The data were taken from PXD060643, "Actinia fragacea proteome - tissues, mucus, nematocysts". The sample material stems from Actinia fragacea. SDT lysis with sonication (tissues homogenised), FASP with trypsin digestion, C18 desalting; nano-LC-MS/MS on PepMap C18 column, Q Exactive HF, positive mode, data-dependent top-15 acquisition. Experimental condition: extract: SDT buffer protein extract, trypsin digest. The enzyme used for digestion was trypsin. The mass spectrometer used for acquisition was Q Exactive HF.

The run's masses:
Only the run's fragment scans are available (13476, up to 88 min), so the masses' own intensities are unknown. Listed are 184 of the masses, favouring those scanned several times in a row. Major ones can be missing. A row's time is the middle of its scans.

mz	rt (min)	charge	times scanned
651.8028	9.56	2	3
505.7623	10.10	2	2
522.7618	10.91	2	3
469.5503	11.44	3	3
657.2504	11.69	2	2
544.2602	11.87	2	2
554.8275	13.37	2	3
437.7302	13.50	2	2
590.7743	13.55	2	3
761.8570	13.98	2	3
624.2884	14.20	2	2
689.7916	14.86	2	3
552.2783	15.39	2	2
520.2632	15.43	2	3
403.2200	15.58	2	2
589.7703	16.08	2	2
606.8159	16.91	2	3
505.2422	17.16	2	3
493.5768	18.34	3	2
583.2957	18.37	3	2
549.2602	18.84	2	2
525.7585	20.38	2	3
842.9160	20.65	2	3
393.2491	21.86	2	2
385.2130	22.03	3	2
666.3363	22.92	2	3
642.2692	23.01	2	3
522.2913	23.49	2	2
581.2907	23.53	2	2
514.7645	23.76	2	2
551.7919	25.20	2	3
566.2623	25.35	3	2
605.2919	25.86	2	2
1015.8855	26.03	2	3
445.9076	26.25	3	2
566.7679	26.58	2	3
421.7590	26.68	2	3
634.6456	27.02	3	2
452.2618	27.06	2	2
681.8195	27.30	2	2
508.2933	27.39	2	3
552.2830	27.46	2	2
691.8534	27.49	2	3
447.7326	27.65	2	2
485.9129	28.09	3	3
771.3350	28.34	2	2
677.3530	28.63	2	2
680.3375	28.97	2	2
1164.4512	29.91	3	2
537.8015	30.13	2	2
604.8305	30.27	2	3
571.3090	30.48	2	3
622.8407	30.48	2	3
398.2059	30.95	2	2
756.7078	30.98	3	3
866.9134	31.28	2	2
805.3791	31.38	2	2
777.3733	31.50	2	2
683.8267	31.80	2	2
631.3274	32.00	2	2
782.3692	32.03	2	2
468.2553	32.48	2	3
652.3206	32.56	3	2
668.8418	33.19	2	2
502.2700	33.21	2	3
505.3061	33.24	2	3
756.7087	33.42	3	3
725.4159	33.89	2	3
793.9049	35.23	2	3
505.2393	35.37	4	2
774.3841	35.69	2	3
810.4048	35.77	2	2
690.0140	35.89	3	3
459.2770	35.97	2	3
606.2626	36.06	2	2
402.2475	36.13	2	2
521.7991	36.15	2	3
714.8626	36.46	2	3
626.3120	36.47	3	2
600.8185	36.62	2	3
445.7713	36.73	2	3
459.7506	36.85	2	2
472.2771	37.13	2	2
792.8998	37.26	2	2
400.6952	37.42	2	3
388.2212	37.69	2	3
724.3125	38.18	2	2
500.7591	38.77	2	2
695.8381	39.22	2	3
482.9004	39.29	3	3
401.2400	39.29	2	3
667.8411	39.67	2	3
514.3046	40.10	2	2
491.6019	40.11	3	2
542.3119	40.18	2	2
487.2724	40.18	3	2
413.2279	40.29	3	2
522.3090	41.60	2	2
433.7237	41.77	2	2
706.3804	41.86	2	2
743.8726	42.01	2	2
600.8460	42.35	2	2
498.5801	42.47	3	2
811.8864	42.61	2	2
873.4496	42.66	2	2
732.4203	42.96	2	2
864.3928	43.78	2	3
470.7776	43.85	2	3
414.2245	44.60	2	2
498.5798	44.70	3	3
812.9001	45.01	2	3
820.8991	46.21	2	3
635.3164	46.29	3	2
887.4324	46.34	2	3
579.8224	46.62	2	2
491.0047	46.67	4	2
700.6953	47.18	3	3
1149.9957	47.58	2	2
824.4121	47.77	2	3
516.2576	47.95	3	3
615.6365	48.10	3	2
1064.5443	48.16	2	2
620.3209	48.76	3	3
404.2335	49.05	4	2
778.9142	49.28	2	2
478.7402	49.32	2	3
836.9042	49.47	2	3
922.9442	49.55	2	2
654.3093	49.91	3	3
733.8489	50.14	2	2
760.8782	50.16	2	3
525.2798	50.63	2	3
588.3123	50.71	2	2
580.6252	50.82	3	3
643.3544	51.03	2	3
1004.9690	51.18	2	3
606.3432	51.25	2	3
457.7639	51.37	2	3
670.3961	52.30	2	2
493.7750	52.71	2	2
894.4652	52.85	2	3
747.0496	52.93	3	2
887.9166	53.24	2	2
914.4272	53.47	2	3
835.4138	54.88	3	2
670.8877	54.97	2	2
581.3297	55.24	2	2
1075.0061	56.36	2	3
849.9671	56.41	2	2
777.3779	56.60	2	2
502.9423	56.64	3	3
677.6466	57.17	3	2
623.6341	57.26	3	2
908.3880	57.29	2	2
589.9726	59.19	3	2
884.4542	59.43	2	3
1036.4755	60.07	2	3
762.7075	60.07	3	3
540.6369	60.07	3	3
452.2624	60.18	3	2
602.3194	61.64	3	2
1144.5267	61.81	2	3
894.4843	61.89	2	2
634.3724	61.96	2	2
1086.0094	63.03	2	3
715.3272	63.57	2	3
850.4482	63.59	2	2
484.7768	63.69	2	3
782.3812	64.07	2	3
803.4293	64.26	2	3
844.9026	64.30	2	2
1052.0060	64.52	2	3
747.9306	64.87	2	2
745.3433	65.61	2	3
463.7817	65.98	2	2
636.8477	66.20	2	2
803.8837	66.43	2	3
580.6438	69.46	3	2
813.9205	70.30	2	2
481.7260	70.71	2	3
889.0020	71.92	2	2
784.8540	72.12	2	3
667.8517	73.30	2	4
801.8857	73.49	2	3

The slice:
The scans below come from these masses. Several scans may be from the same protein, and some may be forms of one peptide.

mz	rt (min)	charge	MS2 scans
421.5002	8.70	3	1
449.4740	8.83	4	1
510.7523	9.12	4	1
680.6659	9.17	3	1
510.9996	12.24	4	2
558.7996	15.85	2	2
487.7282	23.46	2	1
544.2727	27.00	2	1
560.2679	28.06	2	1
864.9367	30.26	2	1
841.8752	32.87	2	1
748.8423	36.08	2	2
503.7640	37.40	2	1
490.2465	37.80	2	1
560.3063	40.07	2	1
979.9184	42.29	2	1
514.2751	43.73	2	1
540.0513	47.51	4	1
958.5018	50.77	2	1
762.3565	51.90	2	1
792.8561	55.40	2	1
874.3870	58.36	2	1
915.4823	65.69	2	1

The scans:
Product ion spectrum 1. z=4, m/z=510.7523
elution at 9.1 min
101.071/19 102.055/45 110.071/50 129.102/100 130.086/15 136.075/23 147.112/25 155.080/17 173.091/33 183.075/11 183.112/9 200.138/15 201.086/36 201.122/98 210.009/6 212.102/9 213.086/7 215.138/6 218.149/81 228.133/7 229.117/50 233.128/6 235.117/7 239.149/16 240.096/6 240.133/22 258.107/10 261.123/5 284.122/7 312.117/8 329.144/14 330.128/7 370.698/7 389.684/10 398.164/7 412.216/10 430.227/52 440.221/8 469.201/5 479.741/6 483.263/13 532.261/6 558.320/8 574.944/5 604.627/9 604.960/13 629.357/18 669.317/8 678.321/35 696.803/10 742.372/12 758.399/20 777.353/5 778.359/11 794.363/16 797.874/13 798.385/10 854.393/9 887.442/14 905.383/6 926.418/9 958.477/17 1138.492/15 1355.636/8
ID: VEAEQKPNGEAEEAKPDAK, probability 99%
Fragment matches: 101.071 (imm Q), 102.055 (imm E), 129.102 (y1-H2O), 130.086 (y1-NH3), 147.112 (y1), 173.091 (EA-CO internal), 183.075 (EA-H2O internal), 200.138 (y2-H2O), 201.086 (EA internal), 201.122 (a2), 212.102 (PN internal), 213.086 (PD internal), 218.149 (y2), 229.117 (b2), 240.096 (EQ-H2O internal), 258.107 (EQ internal), 284.122 (PDA internal), 312.117 (EAE-H2O internal), 329.144 (AEQ internal), 330.128 (EAE internal), 370.698 (y7-H2O++), 398.164 (PNGE internal), 412.216 (y4-H2O), 430.227 (y4), 469.201 (PNGEA internal), 479.741 (y9++), 558.320 (y5), 604.627 (y17+++), 604.960 (y17+++ isotope), 629.357 (y6), 669.317 (y13-H2O++), 678.321 (y13++), 742.372 (y14++), 758.399 (y7), 887.442 (y8), 958.477 (y9), 1355.636 (y13)

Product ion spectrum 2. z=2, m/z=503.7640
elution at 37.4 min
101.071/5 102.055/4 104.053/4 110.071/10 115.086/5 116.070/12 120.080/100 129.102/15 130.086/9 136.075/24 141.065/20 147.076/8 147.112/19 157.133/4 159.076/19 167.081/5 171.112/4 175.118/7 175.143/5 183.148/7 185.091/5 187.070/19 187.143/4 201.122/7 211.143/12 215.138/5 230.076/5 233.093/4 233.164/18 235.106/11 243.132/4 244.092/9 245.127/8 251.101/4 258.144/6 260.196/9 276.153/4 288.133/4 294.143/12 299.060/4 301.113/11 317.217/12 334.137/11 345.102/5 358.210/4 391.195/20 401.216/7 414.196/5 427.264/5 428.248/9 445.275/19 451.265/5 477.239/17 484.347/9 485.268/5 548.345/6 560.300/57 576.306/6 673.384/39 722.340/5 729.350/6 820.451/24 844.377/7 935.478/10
ID: ADFIDQGLK, probability 99%
Fragment matches: 101.071 (imm Q), 120.080 (imm F), 129.102 (y1-H2O), 130.086 (y1-NH3), 147.112 (y1), 159.076 (a2), 171.112 (GL internal), 187.070 (b2), 244.092 (DQ internal), 260.196 (y2), 301.113 (DQG internal), 317.217 (y3), 334.137 (b3), 414.196 (IDQG internal), 427.264 (y4-H2O), 428.248 (y4-NH3), 445.275 (y4), 560.300 (y5), 673.384 (y6), 820.451 (y7), 935.478 (y8)

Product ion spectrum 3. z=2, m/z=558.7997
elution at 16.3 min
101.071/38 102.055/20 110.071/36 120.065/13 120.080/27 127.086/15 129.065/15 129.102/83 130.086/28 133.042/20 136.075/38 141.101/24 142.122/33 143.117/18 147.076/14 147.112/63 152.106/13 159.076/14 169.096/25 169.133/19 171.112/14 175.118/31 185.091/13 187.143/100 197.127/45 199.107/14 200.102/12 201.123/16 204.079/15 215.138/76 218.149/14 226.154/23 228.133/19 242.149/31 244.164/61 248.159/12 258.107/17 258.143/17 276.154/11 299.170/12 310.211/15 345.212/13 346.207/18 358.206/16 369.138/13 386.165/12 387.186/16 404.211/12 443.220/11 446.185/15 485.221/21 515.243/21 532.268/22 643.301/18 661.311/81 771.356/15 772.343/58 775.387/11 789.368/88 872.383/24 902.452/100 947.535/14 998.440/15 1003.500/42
ID: LTLQEQQEK, probability 99%
Fragment matches: 101.071 (imm Q), 102.055 (imm E), 129.102 (y1-H2O), 130.086 (y1-NH3), 147.112 (y1), 187.143 (a2), 197.127 (b2-H2O), 215.138 (b2), 242.149 (LQ internal), 258.107 (QE internal), 258.143 (y2-H2O), 276.154 (y2), 310.211 (b3-H2O), 386.165 (QEQ internal), 387.186 (y3-NH3), 404.211 (y3), 443.220 (y7-NH3++), 515.243 (y4-NH3), 532.268 (y4), 643.301 (y5-H2O), 661.311 (y5), 771.356 (y6-H2O), 772.343 (y6-NH3), 789.368 (y6), 902.452 (y7), 1003.500 (y8)

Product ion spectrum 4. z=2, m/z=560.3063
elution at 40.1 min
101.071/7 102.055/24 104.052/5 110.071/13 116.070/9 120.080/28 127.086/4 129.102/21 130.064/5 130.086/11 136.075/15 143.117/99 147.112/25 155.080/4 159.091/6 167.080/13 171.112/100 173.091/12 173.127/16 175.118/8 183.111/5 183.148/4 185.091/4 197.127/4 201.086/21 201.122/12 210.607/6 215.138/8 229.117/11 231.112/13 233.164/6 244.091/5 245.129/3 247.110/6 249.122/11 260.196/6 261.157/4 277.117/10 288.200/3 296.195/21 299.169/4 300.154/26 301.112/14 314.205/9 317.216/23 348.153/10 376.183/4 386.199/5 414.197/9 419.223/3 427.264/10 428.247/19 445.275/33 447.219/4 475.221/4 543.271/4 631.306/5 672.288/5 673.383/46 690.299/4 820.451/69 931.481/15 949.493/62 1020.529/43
ID: not identified

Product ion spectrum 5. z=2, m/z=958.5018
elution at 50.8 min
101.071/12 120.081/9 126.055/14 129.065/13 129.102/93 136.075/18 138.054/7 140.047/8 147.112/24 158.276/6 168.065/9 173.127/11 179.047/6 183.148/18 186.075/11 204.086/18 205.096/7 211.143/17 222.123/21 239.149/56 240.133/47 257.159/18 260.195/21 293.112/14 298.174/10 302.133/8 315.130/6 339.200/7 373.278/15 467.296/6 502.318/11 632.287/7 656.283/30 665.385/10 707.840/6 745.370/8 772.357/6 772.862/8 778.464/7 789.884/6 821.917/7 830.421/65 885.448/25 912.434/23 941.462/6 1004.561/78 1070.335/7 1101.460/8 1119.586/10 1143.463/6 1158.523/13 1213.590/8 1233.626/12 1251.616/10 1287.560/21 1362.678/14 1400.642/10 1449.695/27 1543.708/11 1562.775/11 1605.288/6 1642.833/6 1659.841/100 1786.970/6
ID: KQPLSENDPELYEILK, probability 99%
Fragment matches: 101.071 (imm Q), 129.102 (y1-H2O), 136.075 (imm Y), 147.112 (y1), 183.148 (PL-CO internal), 211.143 (PL internal), 239.149 (b2-H2O), 240.133 (b2-NH3), 257.159 (b2), 260.195 (y2), 293.112 (YE internal), 298.174 (PLS internal), 339.200 (QPL internal), 373.278 (y3), 467.296 (b4), 502.318 (y4), 632.287 (PELYE internal), 656.283 (PLSEND internal), 665.385 (y5), 707.840 (b12++), 745.370 (PELYEI internal), 772.357 (b13++), 772.862 (b13++ isotope), 778.464 (y6), 821.917 (y14-NH3++), 830.421 (y14++), 885.448 (b15++), 912.434 (b8), 1004.561 (y8), 1119.586 (y9), 1233.626 (y10), 1251.616 (b11), 1362.678 (y11), 1449.695 (y12), 1543.708 (b13), 1562.775 (y13), 1642.833 (y14-NH3), 1659.841 (y14)

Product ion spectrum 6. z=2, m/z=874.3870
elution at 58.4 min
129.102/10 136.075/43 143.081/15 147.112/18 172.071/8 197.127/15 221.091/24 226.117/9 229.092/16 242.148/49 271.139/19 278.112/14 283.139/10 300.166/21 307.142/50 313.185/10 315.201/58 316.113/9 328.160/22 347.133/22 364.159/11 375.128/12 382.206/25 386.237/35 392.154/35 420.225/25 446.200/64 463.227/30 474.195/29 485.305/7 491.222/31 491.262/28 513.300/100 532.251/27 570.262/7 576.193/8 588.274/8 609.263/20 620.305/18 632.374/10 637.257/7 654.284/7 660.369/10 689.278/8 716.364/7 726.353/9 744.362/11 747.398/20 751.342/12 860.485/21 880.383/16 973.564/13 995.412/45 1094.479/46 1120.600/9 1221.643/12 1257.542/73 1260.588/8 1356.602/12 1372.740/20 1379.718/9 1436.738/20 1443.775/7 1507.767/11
ID: YGGNVYVDEMEALC[+57.0215]K, probability 99%
Fragment matches: 129.102 (y1-H2O), 136.075 (imm Y), 147.112 (y1), 221.091 (b2), 229.092 (GGN internal), 271.139 (GNV internal), 278.112 (b3), 307.142 (y2), 328.160 (GGNV internal), 364.159 (a4), 375.128 (b4-NH3), 392.154 (b4), 420.225 (y3), 463.227 (a5), 474.195 (b5-NH3), 491.222 (b5), 491.262 (y4), 620.305 (y5), 637.257 (b6-NH3), 654.284 (b6), 751.342 (y6), 880.383 (y7), 995.412 (y8), 1094.479 (y9), 1257.542 (y10), 1356.602 (y11)

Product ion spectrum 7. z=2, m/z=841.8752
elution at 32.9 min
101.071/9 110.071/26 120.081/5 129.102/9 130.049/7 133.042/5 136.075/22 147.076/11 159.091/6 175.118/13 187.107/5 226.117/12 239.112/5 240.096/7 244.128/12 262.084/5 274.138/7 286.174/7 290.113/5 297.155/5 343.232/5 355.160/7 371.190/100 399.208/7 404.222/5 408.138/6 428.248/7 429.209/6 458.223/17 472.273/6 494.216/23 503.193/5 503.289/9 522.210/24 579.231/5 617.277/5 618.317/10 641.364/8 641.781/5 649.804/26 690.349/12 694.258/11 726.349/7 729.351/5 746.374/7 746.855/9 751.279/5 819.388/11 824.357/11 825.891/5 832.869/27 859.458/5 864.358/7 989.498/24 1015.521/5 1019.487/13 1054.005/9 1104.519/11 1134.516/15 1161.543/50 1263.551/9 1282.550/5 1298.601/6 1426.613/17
ID: QQYEDC[+57.0215]LQDVQTR, probability 99%
Fragment matches: 101.071 (a1), 133.042 (imm C(cam)), 136.075 (imm Y), 175.118 (y1), 239.112 (b2-H2O), 240.096 (b2-NH3), 404.222 (y3), 408.138 (YED internal), 503.289 (y4), 618.317 (y5), 729.351 (y6-NH3), 746.374 (y6), 832.869 (precursor-H2O++), 859.458 (y7), 1019.487 (y8), 1134.516 (y9), 1263.551 (y10), 1426.613 (y11)

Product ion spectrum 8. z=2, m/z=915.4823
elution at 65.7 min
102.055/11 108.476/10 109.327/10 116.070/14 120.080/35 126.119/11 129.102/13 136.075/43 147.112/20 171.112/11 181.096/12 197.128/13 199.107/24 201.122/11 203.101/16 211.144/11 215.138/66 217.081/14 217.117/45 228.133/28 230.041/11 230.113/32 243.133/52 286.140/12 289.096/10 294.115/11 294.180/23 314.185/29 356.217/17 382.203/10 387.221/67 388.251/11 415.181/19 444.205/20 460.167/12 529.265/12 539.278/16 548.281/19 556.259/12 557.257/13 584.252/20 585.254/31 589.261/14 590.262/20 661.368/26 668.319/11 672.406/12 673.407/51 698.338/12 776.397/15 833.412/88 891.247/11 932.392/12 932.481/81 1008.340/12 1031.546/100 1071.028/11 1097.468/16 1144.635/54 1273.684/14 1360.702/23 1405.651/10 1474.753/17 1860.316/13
ID: EILNSEIVVGDLC[+57.0215]QIK, probability 90%
Fragment matches: 102.055 (a1), 129.102 (y1-H2O), 147.112 (y1), 215.138 (a2), 217.081 (SE internal), 228.133 (LN internal), 243.133 (b2), 286.140 (GDL internal), 289.096 (C[+57.0215]Q internal), 356.217 (b3), 388.251 (y3), 444.205 (LNSE internal), 539.278 (b5-H2O), 548.281 (y4), 661.368 (y5), 668.319 (b6-H2O), 776.397 (y6), 833.412 (y7), 932.481 (y8), 1031.546 (y9), 1144.635 (y10), 1273.684 (y11), 1360.702 (y12), 1474.753 (y13)

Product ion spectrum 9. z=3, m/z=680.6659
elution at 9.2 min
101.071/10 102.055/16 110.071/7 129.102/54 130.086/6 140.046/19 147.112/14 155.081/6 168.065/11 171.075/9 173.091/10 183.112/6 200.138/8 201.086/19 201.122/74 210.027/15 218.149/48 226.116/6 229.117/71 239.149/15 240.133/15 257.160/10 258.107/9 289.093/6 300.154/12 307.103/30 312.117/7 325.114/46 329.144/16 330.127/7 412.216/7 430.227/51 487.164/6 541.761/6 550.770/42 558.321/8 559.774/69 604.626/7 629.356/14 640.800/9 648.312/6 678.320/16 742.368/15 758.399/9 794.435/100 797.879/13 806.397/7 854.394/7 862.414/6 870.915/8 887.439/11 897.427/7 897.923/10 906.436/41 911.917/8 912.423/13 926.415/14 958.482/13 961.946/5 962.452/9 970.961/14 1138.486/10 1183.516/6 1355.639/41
The same neutral mass as scan 1, at another charge and at about the same time. Shared peaks include scan 1's y6, y7, y8, y9, y13, y13++, y14++ and y17+++.
ID: VEAEQKPNGEAEEAKPDAK, probability 99%
Fragment matches: 101.071 (imm Q), 102.055 (imm E), 129.102 (y1-H2O), 130.086 (y1-NH3), 147.112 (y1), 173.091 (EA-CO internal), 200.138 (y2-H2O), 201.086 (EA internal), 201.122 (a2), 218.149 (y2), 229.117 (b2), 257.160 (QK internal), 258.107 (EQ internal), 300.154 (b3), 312.117 (EAE-H2O internal), 329.144 (AEQ internal), 330.127 (EAE internal), 412.216 (y4-H2O), 430.227 (y4), 541.761 (b10++), 558.321 (y5), 604.626 (y17+++), 629.356 (y6), 678.320 (y13++), 742.368 (y14++), 758.399 (y7), 797.879 (y15-NH3++), 806.397 (y15++), 870.915 (y16++), 887.439 (y8), 897.427 (y17-H2O++), 897.923 (y17-NH3++), 906.436 (y17++), 911.917 (b17++), 912.423 (b17++ isotope), 958.482 (y9), 961.946 (y18-H2O++), 962.452 (y18-NH3++), 970.961 (y18++), 1355.639 (y13)

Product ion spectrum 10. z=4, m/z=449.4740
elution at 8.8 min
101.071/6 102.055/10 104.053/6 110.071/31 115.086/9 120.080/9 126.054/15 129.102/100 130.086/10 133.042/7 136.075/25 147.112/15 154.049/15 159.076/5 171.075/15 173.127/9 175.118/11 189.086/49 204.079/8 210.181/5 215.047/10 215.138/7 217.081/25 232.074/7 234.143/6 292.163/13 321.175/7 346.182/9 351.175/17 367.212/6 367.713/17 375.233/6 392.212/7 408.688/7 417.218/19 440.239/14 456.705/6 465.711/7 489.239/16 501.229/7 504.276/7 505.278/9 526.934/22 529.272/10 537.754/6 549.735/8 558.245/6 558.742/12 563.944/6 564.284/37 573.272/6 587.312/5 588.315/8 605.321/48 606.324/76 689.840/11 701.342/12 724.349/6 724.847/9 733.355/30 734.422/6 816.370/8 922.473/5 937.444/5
ID: SELSGLREEHQHASSK, probability 99%
Fragment matches: 101.071 (imm Q), 102.055 (imm E), 110.071 (imm H), 129.102 (y1-H2O), 130.086 (y1-NH3), 147.112 (y1), 189.086 (a2), 217.081 (b2), 234.143 (y2), 321.175 (y3), 392.212 (y4), 489.239 (y13+++), 526.934 (y14+++), 529.272 (y5), 689.840 (y12++), 724.349 (y13-H2O++), 724.847 (y13-NH3++), 733.355 (y13++), 816.370 (b15-NH3++)

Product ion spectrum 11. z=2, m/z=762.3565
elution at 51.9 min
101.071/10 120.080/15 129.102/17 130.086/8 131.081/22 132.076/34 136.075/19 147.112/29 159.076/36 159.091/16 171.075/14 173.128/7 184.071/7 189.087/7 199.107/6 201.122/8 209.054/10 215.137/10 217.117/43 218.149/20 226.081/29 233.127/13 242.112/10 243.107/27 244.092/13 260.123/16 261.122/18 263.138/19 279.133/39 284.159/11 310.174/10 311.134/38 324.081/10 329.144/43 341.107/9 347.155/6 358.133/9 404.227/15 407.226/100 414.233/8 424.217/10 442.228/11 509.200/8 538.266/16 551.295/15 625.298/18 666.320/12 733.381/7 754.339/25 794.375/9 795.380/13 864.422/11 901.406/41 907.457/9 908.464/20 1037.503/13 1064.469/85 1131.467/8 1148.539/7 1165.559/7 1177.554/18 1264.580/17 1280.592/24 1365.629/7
ID: SATSIYFESMPYK, probability 99%
Fragment matches: 120.080 (imm F), 129.102 (y1-H2O), 130.086 (y1-NH3), 131.081 (a2), 136.075 (imm Y), 147.112 (y1), 159.076 (b2), 171.075 (TS-H2O internal), 173.128 (SI-CO internal), 189.087 (TS internal), 201.122 (SI internal), 233.127 (PY-CO internal), 242.112 (b3-H2O), 260.123 (b3), 261.122 (PY internal), 310.174 (y2), 329.144 (b4-H2O), 347.155 (b4), 407.226 (y3), 442.228 (b5-H2O), 538.266 (y4), 625.298 (y5), 754.339 (y6), 901.406 (y7), 1064.469 (y8), 1177.554 (y9), 1264.580 (y10), 1365.629 (y11)

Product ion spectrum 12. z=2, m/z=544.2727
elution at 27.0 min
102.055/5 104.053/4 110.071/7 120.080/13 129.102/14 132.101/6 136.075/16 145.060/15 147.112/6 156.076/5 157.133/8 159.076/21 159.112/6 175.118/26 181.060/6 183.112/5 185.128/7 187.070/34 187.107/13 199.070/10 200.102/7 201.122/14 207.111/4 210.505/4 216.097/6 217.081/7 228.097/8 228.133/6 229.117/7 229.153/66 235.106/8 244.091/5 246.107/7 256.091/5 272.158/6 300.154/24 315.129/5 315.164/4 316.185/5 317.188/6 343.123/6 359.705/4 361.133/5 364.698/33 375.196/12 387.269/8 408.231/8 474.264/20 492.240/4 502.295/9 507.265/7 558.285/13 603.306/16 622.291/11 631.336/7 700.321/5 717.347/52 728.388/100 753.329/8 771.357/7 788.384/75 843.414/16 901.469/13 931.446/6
ID: DALANEVAER, probability 99%
Fragment matches: 102.055 (imm E), 159.076 (a2), 175.118 (y1), 187.070 (b2), 272.158 (a3), 300.154 (b3), 315.129 (ANE internal), 375.196 (y3), 474.264 (y4), 603.306 (y5), 700.321 (y6-NH3), 717.347 (y6), 771.357 (y7-NH3), 788.384 (y7), 901.469 (y8)

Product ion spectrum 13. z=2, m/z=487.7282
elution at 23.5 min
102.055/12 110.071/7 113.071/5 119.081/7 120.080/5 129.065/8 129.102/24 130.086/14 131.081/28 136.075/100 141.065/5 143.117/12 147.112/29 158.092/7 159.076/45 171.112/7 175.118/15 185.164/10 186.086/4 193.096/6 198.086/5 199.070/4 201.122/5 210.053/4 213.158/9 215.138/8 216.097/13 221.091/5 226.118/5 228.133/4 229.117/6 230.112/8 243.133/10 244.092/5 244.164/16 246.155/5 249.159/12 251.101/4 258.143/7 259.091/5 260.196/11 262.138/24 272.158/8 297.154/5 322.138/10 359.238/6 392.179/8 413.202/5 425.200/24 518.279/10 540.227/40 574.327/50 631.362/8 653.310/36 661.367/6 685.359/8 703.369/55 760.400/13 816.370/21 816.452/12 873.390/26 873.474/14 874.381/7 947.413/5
ID: TGYIDYDK, probability 99%
Fragment matches: 129.102 (y1-H2O), 130.086 (y1-NH3), 131.081 (a2), 136.075 (imm Y), 141.065 (b2-H2O), 147.112 (y1), 159.076 (b2), 193.096 (GY-CO internal), 201.122 (ID-CO internal), 221.091 (GY internal), 229.117 (ID internal), 262.138 (y2), 322.138 (b3), 392.179 (YID internal), 425.200 (y3), 540.227 (y4), 653.310 (y5), 816.370 (y6), 873.390 (y7)

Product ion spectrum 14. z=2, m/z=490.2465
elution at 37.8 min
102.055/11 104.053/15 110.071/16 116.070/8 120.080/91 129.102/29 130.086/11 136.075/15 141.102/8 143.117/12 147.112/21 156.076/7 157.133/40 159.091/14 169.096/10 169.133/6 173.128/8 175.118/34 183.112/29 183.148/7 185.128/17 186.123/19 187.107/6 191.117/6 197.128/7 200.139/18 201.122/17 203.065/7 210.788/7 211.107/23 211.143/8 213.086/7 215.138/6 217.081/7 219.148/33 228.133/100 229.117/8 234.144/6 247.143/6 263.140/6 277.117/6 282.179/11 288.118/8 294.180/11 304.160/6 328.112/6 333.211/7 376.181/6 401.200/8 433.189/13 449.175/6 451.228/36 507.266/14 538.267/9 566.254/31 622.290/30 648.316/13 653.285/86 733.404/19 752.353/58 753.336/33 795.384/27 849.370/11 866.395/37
ID: LNVSDFER, probability 99%
Fragment matches: 102.055 (imm E), 120.080 (imm F), 169.096 (VS-H2O internal), 175.118 (y1), 187.107 (VS internal), 200.139 (a2), 203.065 (SD internal), 211.107 (b2-NH3), 228.133 (b2), 277.117 (FE internal), 304.160 (y2), 451.228 (y3), 566.254 (y4), 653.285 (y5), 752.353 (y6), 849.370 (y7-NH3), 866.395 (y7)

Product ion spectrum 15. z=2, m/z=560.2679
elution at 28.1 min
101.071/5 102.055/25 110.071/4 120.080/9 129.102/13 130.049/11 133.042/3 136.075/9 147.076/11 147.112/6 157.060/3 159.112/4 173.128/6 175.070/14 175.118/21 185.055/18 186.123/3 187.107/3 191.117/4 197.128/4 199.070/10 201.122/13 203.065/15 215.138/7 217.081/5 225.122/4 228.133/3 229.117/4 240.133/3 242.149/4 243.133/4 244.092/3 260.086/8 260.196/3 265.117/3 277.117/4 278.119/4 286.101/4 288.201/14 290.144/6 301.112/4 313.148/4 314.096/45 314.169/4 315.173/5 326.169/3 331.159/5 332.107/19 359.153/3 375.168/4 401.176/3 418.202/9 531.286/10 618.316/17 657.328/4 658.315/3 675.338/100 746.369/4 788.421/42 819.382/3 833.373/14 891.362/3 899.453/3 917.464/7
ID: DSELGSLQDR, probability 99%
Fragment matches: 101.071 (imm Q), 102.055 (imm E), 173.128 (SL-CO internal), 175.070 (a2), 175.118 (y1), 185.055 (b2-H2O), 199.070 (SE-H2O internal), 201.122 (SL internal), 203.065 (b2), 215.138 (EL-CO internal), 217.081 (SE internal), 225.122 (EL-H2O internal), 242.149 (LQ internal), 243.133 (EL internal), 244.092 (QD internal), 290.144 (y2), 314.096 (b3-H2O), 332.107 (b3), 401.176 (y3-NH3), 418.202 (y3), 531.286 (y4), 618.316 (y5), 657.328 (y6-H2O), 658.315 (y6-NH3), 675.338 (y6), 788.421 (y7), 899.453 (y8-H2O), 917.464 (y8)

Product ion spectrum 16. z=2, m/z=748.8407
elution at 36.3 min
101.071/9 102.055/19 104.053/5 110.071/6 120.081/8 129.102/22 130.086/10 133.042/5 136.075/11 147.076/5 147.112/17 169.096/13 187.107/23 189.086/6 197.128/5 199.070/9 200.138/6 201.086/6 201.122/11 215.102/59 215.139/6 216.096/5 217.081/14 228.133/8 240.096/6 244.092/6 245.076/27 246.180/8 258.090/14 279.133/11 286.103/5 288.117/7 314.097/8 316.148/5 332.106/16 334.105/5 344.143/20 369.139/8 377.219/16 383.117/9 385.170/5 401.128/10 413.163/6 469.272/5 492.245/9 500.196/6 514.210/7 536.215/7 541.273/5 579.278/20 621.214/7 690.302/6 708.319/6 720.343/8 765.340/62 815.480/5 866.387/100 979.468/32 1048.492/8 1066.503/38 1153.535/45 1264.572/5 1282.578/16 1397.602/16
ID: VDESSLTGESDMVK, probability 99%
Fragment matches: 102.055 (imm E), 104.053 (imm M), 129.102 (y1-H2O), 130.086 (y1-NH3), 147.112 (y1), 187.107 (a2), 189.086 (ES-CO internal), 197.128 (LT-H2O internal), 199.070 (ES-H2O internal), 201.122 (SL internal), 215.102 (b2), 215.139 (LT internal), 217.081 (ES internal), 245.076 (DE internal), 246.180 (y2), 288.117 (TGE internal), 314.097 (DES-H2O internal), 316.148 (a3), 332.106 (DES internal), 334.105 (SDM internal), 344.143 (b3), 377.219 (y3), 413.163 (b4-H2O), 492.245 (y4), 500.196 (b5-H2O), 579.278 (y5), 708.319 (y6), 765.340 (y7), 866.387 (y8), 979.468 (y9), 1048.492 (y10-H2O), 1066.503 (y10), 1153.535 (y11), 1264.572 (y12-H2O), 1282.578 (y12), 1397.602 (y13)

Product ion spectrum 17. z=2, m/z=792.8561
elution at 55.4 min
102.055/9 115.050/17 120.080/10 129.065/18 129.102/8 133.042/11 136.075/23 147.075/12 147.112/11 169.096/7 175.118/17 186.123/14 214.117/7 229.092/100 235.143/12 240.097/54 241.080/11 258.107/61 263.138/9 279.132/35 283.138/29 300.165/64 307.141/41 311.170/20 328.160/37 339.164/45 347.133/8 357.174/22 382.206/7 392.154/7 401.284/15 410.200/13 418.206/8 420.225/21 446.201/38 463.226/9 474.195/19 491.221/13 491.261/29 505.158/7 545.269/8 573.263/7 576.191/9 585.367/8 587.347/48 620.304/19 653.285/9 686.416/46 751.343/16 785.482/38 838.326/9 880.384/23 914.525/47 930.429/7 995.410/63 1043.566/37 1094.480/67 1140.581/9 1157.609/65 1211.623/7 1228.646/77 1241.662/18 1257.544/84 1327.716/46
Relative to scan 6, the neutral mass is about 163.06 Da lighter. Recurring here: that scan's y3, y4, y5, y6, y7, y8, y9 and y10. Shifted by that mass: that scan's b3 to 115.050 (b2 here), b4 to 229.092 (b3 here), b5 to 328.160 (b4 here), b6 to 491.221 (b5 here).
ID: GGNVYVDEMEALC[+57.0215]K, probability 99%
Fragment matches: 102.055 (imm E), 115.050 (b2), 129.102 (y1-H2O), 133.042 (imm C(cam)), 136.075 (imm Y), 147.112 (y1), 229.092 (b3), 300.165 (a4), 307.141 (y2), 328.160 (b4), 420.225 (y3), 463.226 (a5), 474.195 (b5-NH3), 491.221 (b5), 491.261 (y4), 505.158 (DEME internal), 573.263 (b6-NH3), 620.304 (y5), 751.343 (y6), 880.384 (y7), 995.410 (y8), 1094.480 (y9), 1257.544 (y10)

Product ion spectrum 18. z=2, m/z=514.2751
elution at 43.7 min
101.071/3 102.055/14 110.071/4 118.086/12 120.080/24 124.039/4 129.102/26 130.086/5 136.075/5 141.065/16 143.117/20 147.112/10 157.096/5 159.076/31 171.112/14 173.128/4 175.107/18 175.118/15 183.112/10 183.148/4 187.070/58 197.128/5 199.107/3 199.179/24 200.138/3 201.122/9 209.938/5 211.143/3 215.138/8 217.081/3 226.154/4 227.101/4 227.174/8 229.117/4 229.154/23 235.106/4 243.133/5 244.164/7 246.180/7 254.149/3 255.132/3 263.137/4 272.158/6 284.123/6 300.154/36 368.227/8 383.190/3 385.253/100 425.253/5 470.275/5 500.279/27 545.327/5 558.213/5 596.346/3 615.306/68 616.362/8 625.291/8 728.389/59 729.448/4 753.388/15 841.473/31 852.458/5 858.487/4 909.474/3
ID: GELLDDPLR, probability 99%
Fragment matches: 102.055 (imm E), 159.076 (a2), 175.118 (y1), 183.148 (PL-CO internal), 187.070 (b2), 199.179 (LL-CO internal), 201.122 (LD-CO internal), 211.143 (PL internal), 215.138 (EL-CO internal), 227.174 (LL internal), 229.117 (LD internal), 243.133 (EL internal), 272.158 (a3), 300.154 (b3), 368.227 (y3-NH3), 385.253 (y3), 500.279 (y4), 615.306 (y5), 728.389 (y6), 841.473 (y7)

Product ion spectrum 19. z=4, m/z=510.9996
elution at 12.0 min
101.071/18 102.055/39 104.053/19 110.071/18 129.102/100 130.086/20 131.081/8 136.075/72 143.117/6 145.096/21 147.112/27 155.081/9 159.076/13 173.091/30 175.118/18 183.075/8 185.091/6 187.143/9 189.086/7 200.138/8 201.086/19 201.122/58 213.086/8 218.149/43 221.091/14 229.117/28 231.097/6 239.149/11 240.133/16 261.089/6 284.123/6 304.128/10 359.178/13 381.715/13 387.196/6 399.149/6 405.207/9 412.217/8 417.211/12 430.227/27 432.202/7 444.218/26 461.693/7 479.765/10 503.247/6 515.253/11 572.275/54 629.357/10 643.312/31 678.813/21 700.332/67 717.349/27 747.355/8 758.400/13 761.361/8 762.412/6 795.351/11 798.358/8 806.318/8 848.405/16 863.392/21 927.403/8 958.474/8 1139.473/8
Against scan 1, the neutral mass is about 0.99 Da heavier. Shared peaks include scan 1's b2, y1, y2, y4, y6, y7 and y9. Shifted by that mass, divided by the ion's charge: scan 1's y13++ to 678.813.
ID: VEAEQKPN[+0.9840]GEAEEAKPDAK, probability 85%
Fragment matches: 101.071 (imm Q), 102.055 (imm E), 129.102 (y1-H2O), 130.086 (y1-NH3), 147.112 (y1), 200.138 (y2-H2O), 201.122 (a2), 218.149 (y2), 229.117 (b2), 284.123 (PDA internal), 399.149 (PN[+0.9840]GE internal), 412.217 (y4-H2O), 430.227 (y4), 629.357 (y6), 678.813 (y13++), 758.400 (y7), 958.474 (y9)

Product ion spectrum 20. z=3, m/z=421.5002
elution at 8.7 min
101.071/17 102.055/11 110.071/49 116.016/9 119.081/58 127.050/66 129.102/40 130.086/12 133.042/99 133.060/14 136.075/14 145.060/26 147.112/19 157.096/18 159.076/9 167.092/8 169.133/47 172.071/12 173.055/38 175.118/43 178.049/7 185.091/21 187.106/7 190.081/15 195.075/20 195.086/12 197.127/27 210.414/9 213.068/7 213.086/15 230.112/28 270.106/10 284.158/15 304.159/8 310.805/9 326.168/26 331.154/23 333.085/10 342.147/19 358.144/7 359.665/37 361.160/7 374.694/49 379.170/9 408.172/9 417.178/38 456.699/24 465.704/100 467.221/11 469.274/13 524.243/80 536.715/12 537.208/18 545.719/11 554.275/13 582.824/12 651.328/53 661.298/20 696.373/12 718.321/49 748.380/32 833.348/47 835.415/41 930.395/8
ID: no confident match

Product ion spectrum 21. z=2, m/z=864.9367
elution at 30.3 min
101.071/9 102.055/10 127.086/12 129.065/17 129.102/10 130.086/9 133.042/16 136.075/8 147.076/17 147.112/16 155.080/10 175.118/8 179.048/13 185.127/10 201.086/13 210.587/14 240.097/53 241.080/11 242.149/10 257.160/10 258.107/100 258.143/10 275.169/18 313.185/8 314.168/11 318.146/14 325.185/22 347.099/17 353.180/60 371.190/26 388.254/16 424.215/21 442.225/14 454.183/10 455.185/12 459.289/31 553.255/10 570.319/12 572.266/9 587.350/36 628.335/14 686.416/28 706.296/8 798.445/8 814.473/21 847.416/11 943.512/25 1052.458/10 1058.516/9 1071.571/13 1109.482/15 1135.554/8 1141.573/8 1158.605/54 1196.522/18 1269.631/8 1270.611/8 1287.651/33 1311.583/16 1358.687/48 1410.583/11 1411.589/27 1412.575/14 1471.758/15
ID: EQIAESQEQVQALQK, probability 90%
Fragment matches: 101.071 (imm Q), 102.055 (a1), 129.102 (y1-H2O), 130.086 (y1-NH3), 147.112 (y1), 185.127 (IA internal), 201.086 (AE internal), 240.097 (b2-H2O), 241.080 (b2-NH3), 242.149 (QI internal), 257.160 (y2-H2O), 258.107 (b2), 258.143 (y2-NH3), 275.169 (y2), 313.185 (QIA internal), 314.168 (IAE internal), 353.180 (b3-H2O), 371.190 (b3), 388.254 (y3), 424.215 (b4-H2O), 442.225 (b4), 459.289 (y4), 553.255 (b5-H2O), 570.319 (y5-NH3), 587.350 (y5), 686.416 (y6), 814.473 (y7), 943.512 (y8), 1071.571 (y9), 1141.573 (y10-NH3), 1158.605 (y10), 1269.631 (y11-H2O), 1270.611 (y11-NH3), 1287.651 (y11), 1358.687 (y12), 1471.758 (y13)

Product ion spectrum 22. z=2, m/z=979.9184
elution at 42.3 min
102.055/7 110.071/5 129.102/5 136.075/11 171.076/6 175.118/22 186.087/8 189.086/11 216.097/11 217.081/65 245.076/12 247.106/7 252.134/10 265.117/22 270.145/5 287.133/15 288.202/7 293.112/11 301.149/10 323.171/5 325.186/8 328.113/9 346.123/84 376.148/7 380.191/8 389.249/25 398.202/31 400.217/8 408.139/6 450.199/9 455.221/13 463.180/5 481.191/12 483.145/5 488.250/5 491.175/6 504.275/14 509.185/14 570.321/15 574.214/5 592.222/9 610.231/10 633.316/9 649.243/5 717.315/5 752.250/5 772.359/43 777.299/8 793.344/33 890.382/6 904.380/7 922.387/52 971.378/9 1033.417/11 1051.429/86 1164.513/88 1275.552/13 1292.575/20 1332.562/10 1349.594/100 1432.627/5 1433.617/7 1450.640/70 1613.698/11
ID: TDEYTGQLEQ[+0.9840]C[+57.0215]EDTIR, probability 99%
Fragment matches: 102.055 (imm E), 136.075 (imm Y), 175.118 (y1), 186.087 (GQ internal), 189.086 (a2), 217.081 (b2), 245.076 (DE internal), 247.106 (YT-H2O internal), 265.117 (YT internal), 287.133 (TGQ internal), 288.202 (y2), 293.112 (EY internal), 328.113 (b3-H2O), 346.123 (b3), 389.249 (y3), 400.217 (TGQL internal), 408.139 (DEY internal), 450.199 (YTGQ internal), 481.191 (a4), 491.175 (b4-H2O), 504.275 (y4), 509.185 (b4), 592.222 (b5-H2O), 610.231 (b5), 633.316 (y5), 649.243 (b6-H2O), 717.315 (y12-NH3++), 777.299 (b7-H2O), 793.344 (y6), 890.382 (b8-H2O), 904.380 (y7-H2O), 922.387 (y7), 1033.417 (y8-H2O), 1051.429 (y8), 1164.513 (y9), 1275.552 (y10-NH3), 1292.575 (y10), 1332.562 (y11-NH3), 1349.594 (y11), 1432.627 (y12-H2O), 1433.617 (y12-NH3), 1450.640 (y12), 1613.698 (y13)

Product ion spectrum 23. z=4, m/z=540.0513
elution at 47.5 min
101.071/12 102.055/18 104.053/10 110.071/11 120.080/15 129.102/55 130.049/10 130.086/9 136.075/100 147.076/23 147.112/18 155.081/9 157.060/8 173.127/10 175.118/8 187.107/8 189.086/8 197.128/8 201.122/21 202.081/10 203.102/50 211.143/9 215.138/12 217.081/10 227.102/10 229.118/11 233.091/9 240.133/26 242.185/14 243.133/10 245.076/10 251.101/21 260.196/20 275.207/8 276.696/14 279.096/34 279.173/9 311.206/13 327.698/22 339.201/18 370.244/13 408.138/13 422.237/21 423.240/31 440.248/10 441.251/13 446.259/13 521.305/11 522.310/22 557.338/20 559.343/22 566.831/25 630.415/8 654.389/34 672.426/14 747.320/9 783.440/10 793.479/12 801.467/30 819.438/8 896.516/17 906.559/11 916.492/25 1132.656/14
ID: LKQPLSENDPELYEILKK, probability 90%
Fragment matches: 101.071 (imm Q), 102.055 (imm E), 129.102 (y1-H2O), 130.086 (y1-NH3), 136.075 (imm Y), 147.112 (y1), 242.185 (b2), 275.207 (y2), 339.201 (QPL internal), 370.244 (b3), 566.831 (y9++), 630.415 (y5), 793.479 (y6), 906.559 (y7), 1132.656 (y9)

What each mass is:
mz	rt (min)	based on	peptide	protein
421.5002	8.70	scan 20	no label	-
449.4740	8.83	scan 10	SELSGLREEHQHASSK	Centrosome-associated protein CEP250-like (A0A6P8HHX7)
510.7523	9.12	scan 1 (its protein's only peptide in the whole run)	VEAEQKPNGEAEEAKPDAK	Synaptic vesicle membrane protein VAT-1 homolog (A0A6P8I1L8) (rests on one peptide)
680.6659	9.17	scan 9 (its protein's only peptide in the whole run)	VEAEQKPNGEAEEAKPDAK	Synaptic vesicle membrane protein VAT-1 homolog (A0A6P8I1L8) (rests on one peptide)
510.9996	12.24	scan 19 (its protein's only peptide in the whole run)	VEAEQKPN[+0.9840]GEAEEAKPDAK	Synaptic vesicle membrane protein VAT-1 homolog (A0A6P8I1L8) (rests on one peptide)
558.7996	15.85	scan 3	LTLQEQQEK	Centrosome-associated protein CEP250-like (A0A6P8HHX7)
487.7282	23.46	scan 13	TGYIDYDK	Serine hydroxymethyltransferase (A0A6P8HQA2)
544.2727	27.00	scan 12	DALANEVAER	Centrosome-associated protein CEP250-like (A0A6P8HHX7)
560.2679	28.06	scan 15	DSELGSLQDR	Centrosome-associated protein CEP250-like (A0A6P8HHX7)
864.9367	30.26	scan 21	EQIAESQEQVQALQK	Centrosome-associated protein CEP250-like (A0A6P8HHX7)
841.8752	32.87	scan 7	QQYEDC[+57.0215]LQDVQTR	Centrosome-associated protein CEP250-like (A0A6P8HHX7)
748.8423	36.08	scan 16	VDESSLTGESDMVK	Calcium-transporting ATPase (A0A6P8ICL2)
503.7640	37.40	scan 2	ADFIDQGLK	Serine hydroxymethyltransferase (A0A6P8HQA2)
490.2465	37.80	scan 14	LNVSDFER	Serine hydroxymethyltransferase (A0A6P8HQA2)
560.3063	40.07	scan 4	no label	-
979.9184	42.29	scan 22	TDEYTGQLEQ[+0.9840]C[+57.0215]EDTIR	Centrosome-associated protein CEP250-like (A0A6P8HHX7)
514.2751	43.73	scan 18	GELLDDPLR	Centrosome-associated protein CEP250-like (A0A6P8HHX7)
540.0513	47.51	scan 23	LKQPLSENDPELYEILKK	Serine hydroxymethyltransferase (A0A6P8HQA2)
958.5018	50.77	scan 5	KQPLSENDPELYEILK	Serine hydroxymethyltransferase (A0A6P8HQA2)
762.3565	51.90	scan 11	SATSIYFESMPYK	Serine hydroxymethyltransferase (A0A6P8HQA2)
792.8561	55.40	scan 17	GGNVYVDEMEALC[+57.0215]K	Serine hydroxymethyltransferase (A0A6P8HQA2)
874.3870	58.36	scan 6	YGGNVYVDEMEALC[+57.0215]K	Serine hydroxymethyltransferase (A0A6P8HQA2)
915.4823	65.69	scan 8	EILNSEIVVGDLC[+57.0215]QIK	Calcium-transporting ATPase (A0A6P8ICL2)

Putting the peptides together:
- Scans 2, 5, 6, 11, 13, 14, 17 and 23: 8 peptides of Serine hydroxymethyltransferase (LOC116294984, A0A6P8HQA2, Actinia tenebrosa). These scans cover residues 15-32, 76-90, 154-166, 171-178, 405-412 and 414-422 of its 473 residues.
- Scans 3, 7, 10, 12, 15, 18, 21 and 22: 8 peptides of Centrosome-associated protein CEP250-like (LOC116292767, A0A6P8HHX7, Actinia tenebrosa). These scans cover residues 6-14, 441-450, 498-512, 526-535, 639-654, 772-780, 797-809 and 827-842 of its 2282 residues.
- Scans 8 and 16: 2 peptides of Calcium-transporting ATPase (LOC116299016, A0A6P8ICL2, Actinia tenebrosa). These scans cover residues 192-207 and 226-239 of its 1142 residues.